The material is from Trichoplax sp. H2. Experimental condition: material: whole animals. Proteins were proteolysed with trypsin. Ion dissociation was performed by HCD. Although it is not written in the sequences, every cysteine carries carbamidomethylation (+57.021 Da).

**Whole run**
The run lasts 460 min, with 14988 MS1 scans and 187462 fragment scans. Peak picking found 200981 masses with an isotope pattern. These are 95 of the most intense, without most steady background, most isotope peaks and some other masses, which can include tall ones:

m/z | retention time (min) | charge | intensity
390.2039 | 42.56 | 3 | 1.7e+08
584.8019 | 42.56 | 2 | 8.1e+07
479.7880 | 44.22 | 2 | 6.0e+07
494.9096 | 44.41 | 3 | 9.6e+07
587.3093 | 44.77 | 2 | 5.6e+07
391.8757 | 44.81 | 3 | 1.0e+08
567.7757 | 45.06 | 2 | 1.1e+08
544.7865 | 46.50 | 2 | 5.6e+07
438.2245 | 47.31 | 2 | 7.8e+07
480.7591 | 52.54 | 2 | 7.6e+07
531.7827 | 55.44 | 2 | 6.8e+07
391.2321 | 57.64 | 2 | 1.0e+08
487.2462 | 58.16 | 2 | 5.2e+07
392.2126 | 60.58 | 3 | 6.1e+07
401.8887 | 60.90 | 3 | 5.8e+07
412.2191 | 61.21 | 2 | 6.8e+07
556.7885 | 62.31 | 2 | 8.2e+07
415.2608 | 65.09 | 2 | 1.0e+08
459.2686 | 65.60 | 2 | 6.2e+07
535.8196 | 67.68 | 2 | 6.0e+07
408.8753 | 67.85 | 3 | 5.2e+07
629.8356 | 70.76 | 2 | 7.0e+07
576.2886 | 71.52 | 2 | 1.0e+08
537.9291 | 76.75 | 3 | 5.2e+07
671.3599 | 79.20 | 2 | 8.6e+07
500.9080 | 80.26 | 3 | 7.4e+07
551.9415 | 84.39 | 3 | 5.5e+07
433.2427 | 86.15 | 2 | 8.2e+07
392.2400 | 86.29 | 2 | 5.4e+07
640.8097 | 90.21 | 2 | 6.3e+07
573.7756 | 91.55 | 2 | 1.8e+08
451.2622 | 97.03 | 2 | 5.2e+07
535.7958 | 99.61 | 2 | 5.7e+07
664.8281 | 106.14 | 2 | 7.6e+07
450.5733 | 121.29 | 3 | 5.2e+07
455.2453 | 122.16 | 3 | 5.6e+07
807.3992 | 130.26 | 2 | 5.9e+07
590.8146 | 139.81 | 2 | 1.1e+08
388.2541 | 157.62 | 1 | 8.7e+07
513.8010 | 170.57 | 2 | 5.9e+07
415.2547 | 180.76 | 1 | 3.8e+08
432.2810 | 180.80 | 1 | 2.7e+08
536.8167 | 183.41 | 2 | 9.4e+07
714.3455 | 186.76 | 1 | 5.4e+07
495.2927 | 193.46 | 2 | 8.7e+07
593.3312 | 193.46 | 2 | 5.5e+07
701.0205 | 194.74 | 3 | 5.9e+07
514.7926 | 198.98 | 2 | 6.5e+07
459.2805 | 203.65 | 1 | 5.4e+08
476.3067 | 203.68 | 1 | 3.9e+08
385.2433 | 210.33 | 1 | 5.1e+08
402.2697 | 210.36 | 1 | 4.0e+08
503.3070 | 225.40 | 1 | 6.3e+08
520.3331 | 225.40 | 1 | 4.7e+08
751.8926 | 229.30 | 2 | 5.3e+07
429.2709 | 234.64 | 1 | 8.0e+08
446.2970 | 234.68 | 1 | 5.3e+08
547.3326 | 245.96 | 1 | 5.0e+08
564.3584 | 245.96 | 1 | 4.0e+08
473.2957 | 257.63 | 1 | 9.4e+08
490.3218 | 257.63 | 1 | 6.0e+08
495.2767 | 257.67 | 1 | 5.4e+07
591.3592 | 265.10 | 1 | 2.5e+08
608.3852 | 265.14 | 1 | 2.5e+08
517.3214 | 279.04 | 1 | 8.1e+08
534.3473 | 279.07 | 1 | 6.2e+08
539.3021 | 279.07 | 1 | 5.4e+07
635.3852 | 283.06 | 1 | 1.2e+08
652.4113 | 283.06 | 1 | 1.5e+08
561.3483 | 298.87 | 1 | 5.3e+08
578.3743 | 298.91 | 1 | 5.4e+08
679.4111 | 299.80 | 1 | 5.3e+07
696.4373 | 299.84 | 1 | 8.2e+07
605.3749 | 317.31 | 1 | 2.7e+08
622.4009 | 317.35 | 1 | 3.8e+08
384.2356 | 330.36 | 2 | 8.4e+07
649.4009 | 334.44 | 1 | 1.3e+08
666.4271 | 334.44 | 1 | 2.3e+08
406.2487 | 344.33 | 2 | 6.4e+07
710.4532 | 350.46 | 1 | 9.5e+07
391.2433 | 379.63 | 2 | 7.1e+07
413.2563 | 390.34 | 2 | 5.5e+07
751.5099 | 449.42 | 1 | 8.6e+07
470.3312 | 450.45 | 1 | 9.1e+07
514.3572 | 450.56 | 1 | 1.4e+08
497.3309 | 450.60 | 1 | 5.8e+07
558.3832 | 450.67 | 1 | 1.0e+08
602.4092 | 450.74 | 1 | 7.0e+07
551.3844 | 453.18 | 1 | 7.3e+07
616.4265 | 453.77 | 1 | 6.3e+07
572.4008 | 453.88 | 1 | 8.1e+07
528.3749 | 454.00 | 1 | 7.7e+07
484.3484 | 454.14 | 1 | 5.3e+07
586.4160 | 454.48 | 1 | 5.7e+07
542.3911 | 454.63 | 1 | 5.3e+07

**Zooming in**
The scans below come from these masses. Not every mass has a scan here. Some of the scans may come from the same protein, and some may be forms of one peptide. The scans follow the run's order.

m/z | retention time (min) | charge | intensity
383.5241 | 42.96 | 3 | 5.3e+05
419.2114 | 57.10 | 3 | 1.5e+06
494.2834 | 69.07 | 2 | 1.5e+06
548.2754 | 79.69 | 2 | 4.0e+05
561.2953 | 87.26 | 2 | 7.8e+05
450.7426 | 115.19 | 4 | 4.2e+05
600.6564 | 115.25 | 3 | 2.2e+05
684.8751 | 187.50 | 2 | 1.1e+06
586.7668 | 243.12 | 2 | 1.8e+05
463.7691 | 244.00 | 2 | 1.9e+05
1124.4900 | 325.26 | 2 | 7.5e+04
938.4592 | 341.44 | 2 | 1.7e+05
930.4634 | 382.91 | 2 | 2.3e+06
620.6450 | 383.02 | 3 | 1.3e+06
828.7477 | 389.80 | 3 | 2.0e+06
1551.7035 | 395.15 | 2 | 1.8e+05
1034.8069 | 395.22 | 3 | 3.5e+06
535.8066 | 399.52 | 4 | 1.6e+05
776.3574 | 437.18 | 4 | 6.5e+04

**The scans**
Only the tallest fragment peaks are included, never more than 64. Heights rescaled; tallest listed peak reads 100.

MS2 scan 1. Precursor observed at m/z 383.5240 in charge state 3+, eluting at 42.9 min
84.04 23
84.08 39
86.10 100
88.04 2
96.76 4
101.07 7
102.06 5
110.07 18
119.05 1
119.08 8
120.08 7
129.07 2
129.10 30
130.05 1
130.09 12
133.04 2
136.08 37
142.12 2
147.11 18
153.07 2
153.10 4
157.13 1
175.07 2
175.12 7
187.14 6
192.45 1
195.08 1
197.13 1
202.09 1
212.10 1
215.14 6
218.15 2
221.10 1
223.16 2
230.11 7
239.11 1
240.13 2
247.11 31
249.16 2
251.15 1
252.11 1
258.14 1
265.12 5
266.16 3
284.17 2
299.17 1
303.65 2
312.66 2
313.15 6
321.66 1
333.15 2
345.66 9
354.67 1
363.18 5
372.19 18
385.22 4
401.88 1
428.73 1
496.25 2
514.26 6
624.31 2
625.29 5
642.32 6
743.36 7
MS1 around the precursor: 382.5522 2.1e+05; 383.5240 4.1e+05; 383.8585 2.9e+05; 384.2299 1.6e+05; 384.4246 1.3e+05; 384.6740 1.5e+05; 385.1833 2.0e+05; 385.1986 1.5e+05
Suggested sequence: EYITQETHK [confident, 99%]
Peak assignments: immonium E-H2O (84.04), immonium K-NH3 (84.08), immonium L/I (86.10), immonium Q (101.07), a1 (102.06), immonium H (110.07), y1-H2O (129.10), y1-NH3 (130.09), immonium Y (136.08), y1 (147.11), int. IT-CO (187.14), int. IT-H2O (197.13), int. TQ-H2O (212.10), int. IT (215.14), int. TH-H2O (221.10), int. TQ (230.11), int. TH (239.11), a2 (265.12), y2-H2O (266.16), y2 (284.17), y5-H2O^2+ (312.66), y5-NH3^2+ (313.15), y5^2+ (321.66), y6-H2O^2+ (363.18), y6^2+ (372.19), y3 (385.22), y7^2+ (428.73), y4-H2O (496.25), y4 (514.26), y5-H2O (624.31), y5-NH3 (625.29), y5 (642.32), y6 (743.36)

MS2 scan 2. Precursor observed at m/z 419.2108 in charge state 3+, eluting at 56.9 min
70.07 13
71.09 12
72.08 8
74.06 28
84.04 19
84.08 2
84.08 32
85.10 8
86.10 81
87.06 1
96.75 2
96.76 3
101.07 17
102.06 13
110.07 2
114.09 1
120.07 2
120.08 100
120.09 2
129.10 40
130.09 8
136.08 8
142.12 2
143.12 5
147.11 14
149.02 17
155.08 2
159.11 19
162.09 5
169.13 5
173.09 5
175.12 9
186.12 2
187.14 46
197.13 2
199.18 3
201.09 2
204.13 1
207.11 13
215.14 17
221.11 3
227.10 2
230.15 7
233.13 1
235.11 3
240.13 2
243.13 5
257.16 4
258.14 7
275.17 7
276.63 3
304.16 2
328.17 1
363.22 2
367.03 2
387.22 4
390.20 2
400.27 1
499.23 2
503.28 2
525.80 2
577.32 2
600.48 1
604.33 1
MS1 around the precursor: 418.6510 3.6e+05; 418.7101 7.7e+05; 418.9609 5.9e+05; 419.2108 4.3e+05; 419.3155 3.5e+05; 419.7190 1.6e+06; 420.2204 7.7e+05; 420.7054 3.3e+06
Suggested sequence: unassigned

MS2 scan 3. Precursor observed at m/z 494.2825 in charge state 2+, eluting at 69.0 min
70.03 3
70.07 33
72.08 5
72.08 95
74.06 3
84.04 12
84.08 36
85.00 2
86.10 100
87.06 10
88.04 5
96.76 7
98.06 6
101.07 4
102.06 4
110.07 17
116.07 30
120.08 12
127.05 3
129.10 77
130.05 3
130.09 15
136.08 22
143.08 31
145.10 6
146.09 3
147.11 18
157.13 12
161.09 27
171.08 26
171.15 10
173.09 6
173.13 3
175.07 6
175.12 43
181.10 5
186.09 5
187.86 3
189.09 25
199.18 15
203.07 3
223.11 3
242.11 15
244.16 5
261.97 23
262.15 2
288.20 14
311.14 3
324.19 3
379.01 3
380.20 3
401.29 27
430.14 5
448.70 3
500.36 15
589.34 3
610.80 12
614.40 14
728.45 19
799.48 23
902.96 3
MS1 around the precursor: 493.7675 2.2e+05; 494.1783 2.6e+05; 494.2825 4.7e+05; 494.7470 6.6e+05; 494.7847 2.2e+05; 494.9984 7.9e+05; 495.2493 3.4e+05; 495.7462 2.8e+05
Suggested sequence: STANNVIIR [confident, 99%]
Peak assignments: immonium V (72.08), immonium T (74.06), immonium L/I (86.10), immonium N (87.06), int. TA-CO (145.10), a2 (161.09), b2-H2O (171.08), int. TA (173.09), y1 (175.12), int. AN (186.09), b2 (189.09), b3-H2O (242.11), y2 (288.20), y3 (401.29), y4 (500.36), y5 (614.40), y6 (728.45), y7 (799.48)

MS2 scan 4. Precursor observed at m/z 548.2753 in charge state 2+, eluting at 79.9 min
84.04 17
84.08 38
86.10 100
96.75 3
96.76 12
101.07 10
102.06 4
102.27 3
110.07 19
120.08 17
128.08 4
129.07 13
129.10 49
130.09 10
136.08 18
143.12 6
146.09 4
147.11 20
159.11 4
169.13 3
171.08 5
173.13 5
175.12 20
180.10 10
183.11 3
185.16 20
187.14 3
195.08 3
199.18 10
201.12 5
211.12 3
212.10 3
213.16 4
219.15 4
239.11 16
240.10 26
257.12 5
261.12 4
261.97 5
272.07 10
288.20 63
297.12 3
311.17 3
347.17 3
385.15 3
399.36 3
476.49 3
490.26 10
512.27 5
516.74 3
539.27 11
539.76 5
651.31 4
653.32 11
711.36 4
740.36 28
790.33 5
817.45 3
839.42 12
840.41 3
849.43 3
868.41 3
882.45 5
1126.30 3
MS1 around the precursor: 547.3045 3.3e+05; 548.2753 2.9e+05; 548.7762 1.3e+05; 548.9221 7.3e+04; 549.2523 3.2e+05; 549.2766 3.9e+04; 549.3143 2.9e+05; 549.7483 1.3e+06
Suggested sequence: QQVSYSDLR [confident, 99%]
Peak assignments: immonium Q-NH3 (84.04), immonium L/I (86.10), a1 (101.07), immonium Y (136.08), y1 (175.12), b2-H2O (239.11), b2-NH3 (240.10), b2 (257.12), y2 (288.20), y4 (490.26), precursor-H2O^2+ (539.27), precursor-NH3^2+ (539.76), y5 (653.32), y6 (740.36), b7-H2O (790.33), y7 (839.42)

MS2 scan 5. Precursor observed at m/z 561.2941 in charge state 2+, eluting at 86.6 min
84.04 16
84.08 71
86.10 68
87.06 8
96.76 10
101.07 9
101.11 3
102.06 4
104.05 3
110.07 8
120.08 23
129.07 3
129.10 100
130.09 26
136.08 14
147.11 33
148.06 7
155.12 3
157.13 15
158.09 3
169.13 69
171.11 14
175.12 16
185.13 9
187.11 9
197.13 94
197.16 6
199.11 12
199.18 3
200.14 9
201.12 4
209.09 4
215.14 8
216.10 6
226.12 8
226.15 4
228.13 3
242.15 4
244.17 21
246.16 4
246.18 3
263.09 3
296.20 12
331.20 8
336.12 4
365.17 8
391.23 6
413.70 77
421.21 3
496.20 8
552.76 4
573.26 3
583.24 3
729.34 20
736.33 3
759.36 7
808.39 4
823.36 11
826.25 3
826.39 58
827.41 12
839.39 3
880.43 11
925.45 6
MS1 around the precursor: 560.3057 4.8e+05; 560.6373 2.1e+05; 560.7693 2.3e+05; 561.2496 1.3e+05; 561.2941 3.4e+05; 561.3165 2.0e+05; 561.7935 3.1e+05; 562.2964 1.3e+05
Suggested sequence: VPVPPDADSPK [confident, 99%]
Peak assignments: immonium K-NH3 (84.08), immonium K (101.11), y1-H2O (129.10), y1-NH3 (130.09), y1 (147.11), a2 (169.13), b2 (197.13), y2-H2O (226.15), y2 (244.17), b3 (296.20), y3 (331.20), y7^2+ (365.17), int. PVPP (391.23), y8^2+ (413.70), int. PPDAD (496.20), int. PPDADS (583.24), y7 (729.34), y8-H2O (808.39), y8 (826.39), y9 (925.45)

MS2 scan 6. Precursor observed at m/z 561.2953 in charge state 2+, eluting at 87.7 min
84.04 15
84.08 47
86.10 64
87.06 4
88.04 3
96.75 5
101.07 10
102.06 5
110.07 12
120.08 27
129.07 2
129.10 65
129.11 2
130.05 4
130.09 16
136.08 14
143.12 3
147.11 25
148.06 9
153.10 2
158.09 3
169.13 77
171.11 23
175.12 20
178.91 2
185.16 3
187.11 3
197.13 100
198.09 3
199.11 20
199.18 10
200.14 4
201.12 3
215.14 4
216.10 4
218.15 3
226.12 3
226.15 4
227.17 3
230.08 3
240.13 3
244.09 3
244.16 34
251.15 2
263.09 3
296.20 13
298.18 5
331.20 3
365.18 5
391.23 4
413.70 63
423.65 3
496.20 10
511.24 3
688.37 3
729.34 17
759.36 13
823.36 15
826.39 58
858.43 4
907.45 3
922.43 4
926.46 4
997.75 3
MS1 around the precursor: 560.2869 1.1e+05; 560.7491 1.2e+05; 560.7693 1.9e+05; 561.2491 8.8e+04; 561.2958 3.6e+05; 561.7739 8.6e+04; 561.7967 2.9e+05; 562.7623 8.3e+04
Same precursor as scan 5. Recurring here: that scan's b3, y1, y2, y3, y7, y7^2+, y8 and y8^2+.
Suggested sequence: VPVPPDADSPK [confident, 99%]
Peak assignments: immonium K-NH3 (84.08), immonium D (88.04), y1-H2O (129.10), y1-NH3 (130.09), y1 (147.11), a2 (169.13), b2 (197.13), y2-H2O (226.15), y2 (244.16), b3 (296.20), y3 (331.20), y7^2+ (365.18), int. PVPP (391.23), y8^2+ (413.70), int. PPDAD (496.20), y7 (729.34), y8 (826.39), y9-H2O (907.45)

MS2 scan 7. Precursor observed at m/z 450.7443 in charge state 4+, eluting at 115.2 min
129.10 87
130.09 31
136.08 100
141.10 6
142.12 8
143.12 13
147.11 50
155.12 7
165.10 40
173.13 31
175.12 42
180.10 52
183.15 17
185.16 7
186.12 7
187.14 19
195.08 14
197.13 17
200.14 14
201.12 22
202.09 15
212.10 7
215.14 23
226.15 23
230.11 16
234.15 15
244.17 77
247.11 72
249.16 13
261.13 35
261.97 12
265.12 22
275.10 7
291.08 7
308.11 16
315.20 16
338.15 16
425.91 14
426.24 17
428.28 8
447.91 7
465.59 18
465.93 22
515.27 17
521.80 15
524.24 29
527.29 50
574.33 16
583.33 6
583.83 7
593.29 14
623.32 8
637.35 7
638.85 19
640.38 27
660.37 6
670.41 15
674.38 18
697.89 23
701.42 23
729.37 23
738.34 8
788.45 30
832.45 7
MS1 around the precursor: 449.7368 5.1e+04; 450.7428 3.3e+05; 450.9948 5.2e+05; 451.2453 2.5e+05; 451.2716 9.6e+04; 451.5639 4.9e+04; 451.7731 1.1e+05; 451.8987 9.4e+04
Suggested sequence: EYITQETHKLEIAPK [confident, 99%]
Peak assignments: y1-H2O (129.10), y1-NH3 (130.09), immonium Y (136.08), y1 (147.11), y2-H2O (226.15), y2 (244.17), a2 (265.12), b2-H2O (275.10), y3 (315.20), y4 (428.28), y12^3+ (465.59), y12^3+ 13C (465.93), y10-H2O^2+ (574.33), y10^2+ (583.33), y10^2+ 13C (583.83), y11-NH3^2+ (638.85), y6 (670.41), y12^2+ (697.89)

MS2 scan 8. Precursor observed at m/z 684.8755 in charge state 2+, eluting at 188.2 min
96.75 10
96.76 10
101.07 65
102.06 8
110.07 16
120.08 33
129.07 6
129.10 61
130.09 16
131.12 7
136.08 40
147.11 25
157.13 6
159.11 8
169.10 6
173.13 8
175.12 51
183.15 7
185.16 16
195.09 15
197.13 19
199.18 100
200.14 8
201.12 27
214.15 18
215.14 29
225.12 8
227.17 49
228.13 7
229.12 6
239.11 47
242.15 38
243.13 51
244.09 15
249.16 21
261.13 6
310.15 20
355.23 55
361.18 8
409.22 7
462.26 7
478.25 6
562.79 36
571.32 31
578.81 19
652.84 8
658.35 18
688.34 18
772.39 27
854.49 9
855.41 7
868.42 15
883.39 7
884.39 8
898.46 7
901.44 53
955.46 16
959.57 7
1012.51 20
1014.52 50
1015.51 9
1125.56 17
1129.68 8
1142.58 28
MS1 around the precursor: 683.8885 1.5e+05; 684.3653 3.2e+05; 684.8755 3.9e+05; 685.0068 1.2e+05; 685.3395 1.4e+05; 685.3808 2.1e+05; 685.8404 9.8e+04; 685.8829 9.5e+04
Suggested sequence: ILQLENSPLADR [confident, 99%]
Peak assignments: immonium Q (101.07), immonium E (102.06), y1 (175.12), a2 (199.18), b2 (227.17), b3 (355.23), y3 (361.18), y10-H2O^2+ (562.79), y5 (571.32), y6 (658.35), y7 (772.39), y8 (901.44), y9 (1014.52), y10-NH3 (1125.56), y10 (1142.58)

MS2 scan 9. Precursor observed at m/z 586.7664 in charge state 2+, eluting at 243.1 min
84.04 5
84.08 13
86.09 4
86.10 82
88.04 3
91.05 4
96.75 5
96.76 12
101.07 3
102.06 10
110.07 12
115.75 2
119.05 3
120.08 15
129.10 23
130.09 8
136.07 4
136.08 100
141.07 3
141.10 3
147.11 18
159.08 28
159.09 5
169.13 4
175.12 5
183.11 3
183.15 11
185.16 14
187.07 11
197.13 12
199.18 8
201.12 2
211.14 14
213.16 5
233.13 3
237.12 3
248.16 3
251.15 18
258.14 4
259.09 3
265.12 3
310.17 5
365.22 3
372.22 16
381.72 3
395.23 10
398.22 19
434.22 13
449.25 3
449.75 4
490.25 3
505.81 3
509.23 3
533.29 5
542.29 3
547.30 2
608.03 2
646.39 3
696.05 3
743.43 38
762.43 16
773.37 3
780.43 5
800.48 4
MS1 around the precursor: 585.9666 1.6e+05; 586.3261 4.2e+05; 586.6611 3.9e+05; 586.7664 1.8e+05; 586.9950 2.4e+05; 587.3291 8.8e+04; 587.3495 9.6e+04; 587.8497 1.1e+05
Suggested sequence: DAEEWFFTK [doubtful, 25%] / something else [leaning, 75%]
Peak assignments: immonium E-H2O (84.04), immonium K-NH3 (84.08), a1 (88.04), immonium E (102.06), immonium F (120.08), y1-H2O (129.10), y1-NH3 (130.09), y1 (147.11), a2 (159.08), immonium W (159.09), b2 (187.07), y2 (248.16), y3 (395.23)

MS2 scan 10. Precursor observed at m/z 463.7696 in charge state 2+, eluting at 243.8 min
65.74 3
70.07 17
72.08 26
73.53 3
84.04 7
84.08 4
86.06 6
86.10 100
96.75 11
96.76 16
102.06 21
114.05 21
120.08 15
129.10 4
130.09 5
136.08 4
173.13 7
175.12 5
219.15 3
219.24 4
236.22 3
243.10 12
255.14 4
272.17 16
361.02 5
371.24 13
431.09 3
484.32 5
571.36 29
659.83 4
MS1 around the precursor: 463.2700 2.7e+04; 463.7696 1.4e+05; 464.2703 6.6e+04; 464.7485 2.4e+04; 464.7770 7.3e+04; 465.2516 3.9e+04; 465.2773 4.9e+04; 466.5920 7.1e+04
Suggested sequence: (ac)-AEISLVPR [confident, 99%]
Peak assignments: immonium P (70.07), immonium V (72.08), immonium E-H2O (84.04), a1 (86.06), immonium L/I (86.10), immonium E (102.06), b1 (114.05), y1 (175.12), b2 (243.10), y2-NH3 (255.14), y2 (272.17), y3 (371.24), y4 (484.32), y5 (571.36)

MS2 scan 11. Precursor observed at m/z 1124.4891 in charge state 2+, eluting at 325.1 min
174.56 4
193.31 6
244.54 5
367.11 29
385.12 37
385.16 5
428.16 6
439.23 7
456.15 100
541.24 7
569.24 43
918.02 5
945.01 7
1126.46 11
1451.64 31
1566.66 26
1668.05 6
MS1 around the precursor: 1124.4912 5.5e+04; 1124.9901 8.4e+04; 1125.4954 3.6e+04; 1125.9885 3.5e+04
Suggested sequence: EFNGYWIGNSSSCSQIENR [tentative, 55%] / something else [tentative, 45%]
Peak assignments: y13 (1451.64)

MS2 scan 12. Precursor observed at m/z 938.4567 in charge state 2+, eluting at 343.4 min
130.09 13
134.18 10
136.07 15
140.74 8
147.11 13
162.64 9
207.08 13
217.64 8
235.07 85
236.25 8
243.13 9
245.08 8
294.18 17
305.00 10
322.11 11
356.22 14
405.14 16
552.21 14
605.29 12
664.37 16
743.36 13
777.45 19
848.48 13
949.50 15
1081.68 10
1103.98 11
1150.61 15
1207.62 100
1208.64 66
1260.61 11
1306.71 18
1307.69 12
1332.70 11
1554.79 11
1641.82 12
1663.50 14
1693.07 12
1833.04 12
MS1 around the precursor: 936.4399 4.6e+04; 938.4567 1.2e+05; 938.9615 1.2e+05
Suggested sequence: M(ox)SSTFVGNSTAIQELFK [fairly confident, 90%]
Peak assignments: y1-NH3 (130.09), y1 (147.11), a2 (207.08), b2 (235.07), int. EL (243.13), y2 (294.18), b3 (322.11), b4-H2O (405.14), b5-H2O (552.21), b6-CH4SO (605.29), y5 (664.37), y6 (777.45), y7 (848.48), y10 (1150.61), y11 (1207.62), y12 (1306.71), y14 (1554.79), y15 (1641.82)

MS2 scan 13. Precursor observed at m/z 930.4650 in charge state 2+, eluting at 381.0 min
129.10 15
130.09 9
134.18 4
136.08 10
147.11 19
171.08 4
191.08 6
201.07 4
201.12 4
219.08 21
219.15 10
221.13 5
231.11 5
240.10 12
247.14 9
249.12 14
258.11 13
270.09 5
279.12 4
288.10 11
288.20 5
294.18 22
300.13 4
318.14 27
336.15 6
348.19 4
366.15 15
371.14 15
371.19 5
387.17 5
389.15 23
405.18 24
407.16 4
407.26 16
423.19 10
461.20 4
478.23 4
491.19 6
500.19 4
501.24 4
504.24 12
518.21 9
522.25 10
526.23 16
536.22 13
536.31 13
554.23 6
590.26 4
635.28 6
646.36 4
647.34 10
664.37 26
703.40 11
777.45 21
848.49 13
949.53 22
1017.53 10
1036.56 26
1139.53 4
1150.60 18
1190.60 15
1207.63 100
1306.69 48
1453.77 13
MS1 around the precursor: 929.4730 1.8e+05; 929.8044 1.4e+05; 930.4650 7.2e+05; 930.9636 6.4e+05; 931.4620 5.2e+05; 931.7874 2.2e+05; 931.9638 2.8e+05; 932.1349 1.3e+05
Compared with scan 12, the neutral mass is about 15.98 Da lighter. Shared peaks include that scan's y1, y2, y5, y6, y7, y10, y11 and y12.
Suggested sequence: MSSTFVGNSTAIQELFK [confident, 99%]
Peak assignments: y1-H2O (129.10), y1-NH3 (130.09), y1 (147.11), a2 (191.08), b2-H2O (201.07), b2 (219.08), int. FV-CO (219.15), int. TF-CO (221.13), int. TF-H2O (231.11), int. QE-H2O (240.10), int. FV (247.14), int. TF (249.12), int. QE (258.11), b3-H2O (288.10), y2 (294.18), int. STF-H2O (318.14), int. STF (336.15), int. TFV (348.19), b4-H2O (389.15), b4 (407.16), y3 (407.26), int. SSTF (423.19), a5 (526.23), b5-H2O (536.22), y4 (536.31), b5 (554.23), b6-H2O (635.28), y5-H2O (646.36), y5-NH3 (647.34), y5 (664.37), y6 (777.45), y7 (848.49), y8 (949.53), y9 (1036.56), y10 (1150.60), y11-NH3 (1190.60), y11 (1207.63), y12 (1306.69), y13 (1453.77)

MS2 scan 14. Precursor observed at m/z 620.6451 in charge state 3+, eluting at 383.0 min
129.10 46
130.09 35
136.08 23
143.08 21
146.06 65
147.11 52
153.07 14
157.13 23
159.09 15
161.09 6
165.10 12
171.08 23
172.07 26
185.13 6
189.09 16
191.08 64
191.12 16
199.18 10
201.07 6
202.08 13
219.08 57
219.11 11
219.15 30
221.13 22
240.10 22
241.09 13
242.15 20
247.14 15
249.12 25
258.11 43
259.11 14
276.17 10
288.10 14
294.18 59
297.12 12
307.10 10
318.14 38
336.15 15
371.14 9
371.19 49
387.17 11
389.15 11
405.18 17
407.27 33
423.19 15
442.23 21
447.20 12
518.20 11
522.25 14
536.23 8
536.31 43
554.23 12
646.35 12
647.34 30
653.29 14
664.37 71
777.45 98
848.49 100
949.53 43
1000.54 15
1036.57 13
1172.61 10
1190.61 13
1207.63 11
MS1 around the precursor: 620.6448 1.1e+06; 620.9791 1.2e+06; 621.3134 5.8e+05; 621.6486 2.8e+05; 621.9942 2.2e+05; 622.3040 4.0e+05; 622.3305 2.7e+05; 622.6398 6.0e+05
Same neutral mass as scan 13, at another charge, but 2 min later. Shared peaks include that scan's y3, y4, y5, y6, y7, y8, y9 and y11.
Suggested sequence: MSSTFVGNSTAIQELFK [confident, 99%]
Peak assignments: y1-H2O (129.10), y1-NH3 (130.09), y1 (147.11), int. AI-CO (157.13), int. ST-CO (161.09), int. ST-H2O (171.08), int. GN (172.07), int. AI (185.13), int. ST (189.09), a2 (191.08), b2-H2O (201.07), int. NS (202.08), b2 (219.08), int. FV-CO (219.15), int. TF-CO (221.13), int. QE-H2O (240.10), int. GNS-H2O (241.09), int. IQ (242.15), int. FV (247.14), int. TF (249.12), int. QE (258.11), int. GNS (259.11), y2-H2O (276.17), b3-H2O (288.10), y2 (294.18), int. STF-H2O (318.14), int. STF (336.15), int. IQE (371.19), b4-H2O (389.15), y3 (407.27), int. SSTF (423.19), int. AIQE (442.23), y4 (536.31), b5 (554.23), y5-H2O (646.35), y5-NH3 (647.34), b6 (653.29), y5 (664.37), y6 (777.45), y7 (848.49), y8 (949.53), y9 (1036.57), y11-NH3 (1190.61), y11 (1207.63)

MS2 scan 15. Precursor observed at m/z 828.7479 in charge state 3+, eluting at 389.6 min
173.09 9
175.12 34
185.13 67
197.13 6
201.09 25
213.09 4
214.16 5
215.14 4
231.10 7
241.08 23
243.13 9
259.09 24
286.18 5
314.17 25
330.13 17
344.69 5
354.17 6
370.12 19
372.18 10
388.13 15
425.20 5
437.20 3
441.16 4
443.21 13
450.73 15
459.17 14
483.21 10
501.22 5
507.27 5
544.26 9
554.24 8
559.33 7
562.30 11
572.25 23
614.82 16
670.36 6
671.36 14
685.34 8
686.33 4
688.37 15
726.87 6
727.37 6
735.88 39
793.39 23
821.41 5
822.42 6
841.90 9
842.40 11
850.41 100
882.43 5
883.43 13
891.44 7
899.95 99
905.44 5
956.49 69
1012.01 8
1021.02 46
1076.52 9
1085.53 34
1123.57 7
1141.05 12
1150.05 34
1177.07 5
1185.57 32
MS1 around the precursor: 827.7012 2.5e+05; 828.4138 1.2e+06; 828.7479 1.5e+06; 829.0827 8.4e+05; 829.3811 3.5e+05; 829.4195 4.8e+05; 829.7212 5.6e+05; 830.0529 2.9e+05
Suggested sequence: no reliable match

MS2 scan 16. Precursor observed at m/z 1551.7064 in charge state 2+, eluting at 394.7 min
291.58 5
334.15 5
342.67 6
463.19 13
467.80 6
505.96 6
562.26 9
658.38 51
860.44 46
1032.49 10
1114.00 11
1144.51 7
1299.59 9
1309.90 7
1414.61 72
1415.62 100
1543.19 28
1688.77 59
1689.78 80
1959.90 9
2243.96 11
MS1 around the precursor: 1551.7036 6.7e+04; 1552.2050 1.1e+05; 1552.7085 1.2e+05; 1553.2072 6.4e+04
Suggested sequence: FWEVISDEHGVDPTGTYHGDSDLQLER [fairly confident, 90%]
Peak assignments: b2 (334.15), b3 (463.19), b4 (562.26), y5 (658.38), y7 (860.44), y9 (1032.49), b11 (1299.59), b12 (1414.61), b12 13C (1415.62), precursor-NH3^2+ (1543.19), y15 (1688.77), y15 13C (1689.78), y18 (1959.90)

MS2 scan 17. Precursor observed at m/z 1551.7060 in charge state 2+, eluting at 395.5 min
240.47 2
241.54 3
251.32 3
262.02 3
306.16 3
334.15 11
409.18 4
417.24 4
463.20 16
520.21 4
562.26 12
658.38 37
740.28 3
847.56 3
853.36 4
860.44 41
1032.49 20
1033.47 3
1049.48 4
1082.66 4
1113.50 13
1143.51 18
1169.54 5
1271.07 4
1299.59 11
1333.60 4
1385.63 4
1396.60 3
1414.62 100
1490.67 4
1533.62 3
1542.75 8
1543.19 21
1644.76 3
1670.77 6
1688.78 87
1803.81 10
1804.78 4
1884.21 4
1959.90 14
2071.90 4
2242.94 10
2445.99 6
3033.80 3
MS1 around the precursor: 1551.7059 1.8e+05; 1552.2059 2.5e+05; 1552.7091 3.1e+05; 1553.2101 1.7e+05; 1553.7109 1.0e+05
The same precursor as scan 16. Shared peaks include scan 16's b4, b11, b12, y5, y7, y9, y15 and y18.
Suggested sequence: FWEVISDEHGVDPTGTYHGDSDLQLER [confident, 99%]
Peak assignments: a2 (306.16), b2 (334.15), int. HGVD (409.18), y3 (417.24), b3 (463.20), b4 (562.26), y5 (658.38), y7 (860.44), y9 (1032.49), y20^2+ (1113.50), b9 (1143.51), y10 (1169.54), y23^2+ (1271.07), b11 (1299.59), b12-H2O (1396.60), b12 (1414.62), y13 (1490.67), precursor-NH3^2+ (1543.19), y15-H2O (1670.77), y15 (1688.78), y16 (1803.81), y18 (1959.90), b20 (2242.94)

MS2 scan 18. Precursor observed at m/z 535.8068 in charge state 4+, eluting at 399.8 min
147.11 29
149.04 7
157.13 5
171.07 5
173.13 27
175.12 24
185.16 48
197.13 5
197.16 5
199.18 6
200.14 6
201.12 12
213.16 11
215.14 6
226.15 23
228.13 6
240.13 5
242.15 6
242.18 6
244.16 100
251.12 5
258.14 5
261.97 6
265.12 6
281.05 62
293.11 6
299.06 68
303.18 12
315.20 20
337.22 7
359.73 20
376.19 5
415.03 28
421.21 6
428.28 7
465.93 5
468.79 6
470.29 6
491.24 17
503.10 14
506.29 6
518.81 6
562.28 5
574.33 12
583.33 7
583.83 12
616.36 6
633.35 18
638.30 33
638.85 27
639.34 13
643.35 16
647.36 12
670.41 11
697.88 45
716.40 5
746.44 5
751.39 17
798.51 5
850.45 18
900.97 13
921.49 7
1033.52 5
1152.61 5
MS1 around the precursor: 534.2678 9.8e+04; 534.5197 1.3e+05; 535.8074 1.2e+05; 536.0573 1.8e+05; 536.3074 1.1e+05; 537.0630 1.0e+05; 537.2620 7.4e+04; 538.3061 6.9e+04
Compared with scan 7, the neutral mass is about 340.25 Da heavier. Recurring here: scan 7's y1, y2, y3, y4, y6, y10^2+ and y12^2+.
Suggested sequence: VLKEYITQETHKLEIAPK [confident, 99%]
Peak assignments: y1 (147.11), a2 (185.16), int. IT-H2O (197.13), b2 (213.16), int. IT (215.14), y2-H2O (226.15), int. KE-H2O (240.13), int. LK (242.18), y2 (244.16), int. KE (258.14), int. EY-CO (265.12), int. EY (293.11), y3 (315.20), int. KEY (421.21), y4 (428.28), b4 (470.29), y9^2+ (518.81), y10-H2O^2+ (574.33), y10^2+ (583.33), b5 (633.35), y11-NH3^2+ (638.85), y16^3+ (643.35), y11^2+ (647.36), y6 (670.41), y12^2+ (697.88), b6 (746.44), y7 (798.51)

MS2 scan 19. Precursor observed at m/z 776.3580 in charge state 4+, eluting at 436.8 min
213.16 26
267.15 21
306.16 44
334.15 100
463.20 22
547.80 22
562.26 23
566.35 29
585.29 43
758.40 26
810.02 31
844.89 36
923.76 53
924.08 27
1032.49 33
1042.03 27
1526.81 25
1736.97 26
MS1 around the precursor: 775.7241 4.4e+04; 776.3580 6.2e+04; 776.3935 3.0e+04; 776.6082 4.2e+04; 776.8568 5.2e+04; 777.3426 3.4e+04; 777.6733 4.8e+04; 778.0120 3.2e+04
The same neutral mass as scan 16, at another charge, but 42 min later. Recurring here: scan 16's b2, b3, b4 and y9.
Suggested sequence: FWEVISDEHGVDPTGTYHGDSDLQLER [fairly confident, 90%]
Peak assignments: int. VI (213.16), a2 (306.16), b2 (334.15), b3 (463.20), b4 (562.26), y10^2+ (585.29), y22^3+ (810.02), y15^2+ (844.89), y25^3+ (923.76), y9 (1032.49)

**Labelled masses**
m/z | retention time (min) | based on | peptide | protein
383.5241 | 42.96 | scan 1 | EYITQETHK | MHD domain-containing protein (B3S1Q0)
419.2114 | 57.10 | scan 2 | unknown | -
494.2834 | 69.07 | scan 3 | STANNVIIR | MHD domain-containing protein (B3S1Q0)
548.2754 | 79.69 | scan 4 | QQVSYSDLR | OCIA domain-containing protein (B3RKG8)
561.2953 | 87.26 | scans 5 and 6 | VPVPPDADSPK | MHD domain-containing protein (B3S1Q0)
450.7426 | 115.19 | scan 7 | EYITQETHKLEIAPK | MHD domain-containing protein (B3S1Q0)
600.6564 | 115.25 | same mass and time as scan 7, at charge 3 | EYITQETHKLEIAPK | MHD domain-containing protein (B3S1Q0)
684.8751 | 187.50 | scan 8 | ILQLENSPLADR | OCIA domain-containing protein (B3RKG8)
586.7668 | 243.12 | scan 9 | DAEEWFFTK (only a guess) | KRT14 of Homo sapiens (or a close relative), a contaminant, if the peptide is right
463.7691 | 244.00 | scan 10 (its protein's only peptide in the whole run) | (ac)-AEISLVPR | C3HC-type domain-containing protein (B3RV20) (rests on one peptide)
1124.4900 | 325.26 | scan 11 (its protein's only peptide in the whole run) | EFNGYWIGNSSSCSQIENR (uncertain) | AXH domain-containing protein (B3RVD2), if the peptide is right (rests on one peptide)
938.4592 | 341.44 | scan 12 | M(ox)SSTFVGNSTAIQELFK | Tubulin beta chain (B3RQ31)
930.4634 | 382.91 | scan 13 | MSSTFVGNSTAIQELFK | Tubulin beta chain (B3RQ31)
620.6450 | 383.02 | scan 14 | MSSTFVGNSTAIQELFK | Tubulin beta chain (B3RQ31)
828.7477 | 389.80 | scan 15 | unknown | -
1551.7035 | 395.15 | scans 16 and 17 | FWEVISDEHGVDPTGTYHGDSDLQLER | Tubulin beta chain (B3RQ31)
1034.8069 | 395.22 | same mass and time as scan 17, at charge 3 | FWEVISDEHGVDPTGTYHGDSDLQLER | Tubulin beta chain (B3RQ31)
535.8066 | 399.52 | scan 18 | VLKEYITQETHKLEIAPK | MHD domain-containing protein (B3S1Q0)
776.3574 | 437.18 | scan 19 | FWEVISDEHGVDPTGTYHGDSDLQLER | Tubulin beta chain (B3RQ31)

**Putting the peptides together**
- Scans 1, 3, 5, 6, 7 and 18: 5 peptides of MHD domain-containing protein (TRIADDRAFT_50452, B3S1Q0, Trichoplax adhaerens). These scans cover residues 131-148 and 305-324 of its 423 residues.
- Scans 4 and 8: 2 peptides of OCIA domain-containing protein (TRIADDRAFT_51675, B3RKG8, Trichoplax adhaerens). These scans cover residues 102-113 and 214-222 of its 275 residues.
- Scans 12, 13, 14, 16, 17 and 19: 2 peptides of Tubulin beta chain (TRIADDRAFT_63686, B3RQ31, Trichoplax adhaerens). These scans cover residues 20-46 and 363-379 of its 447 residues.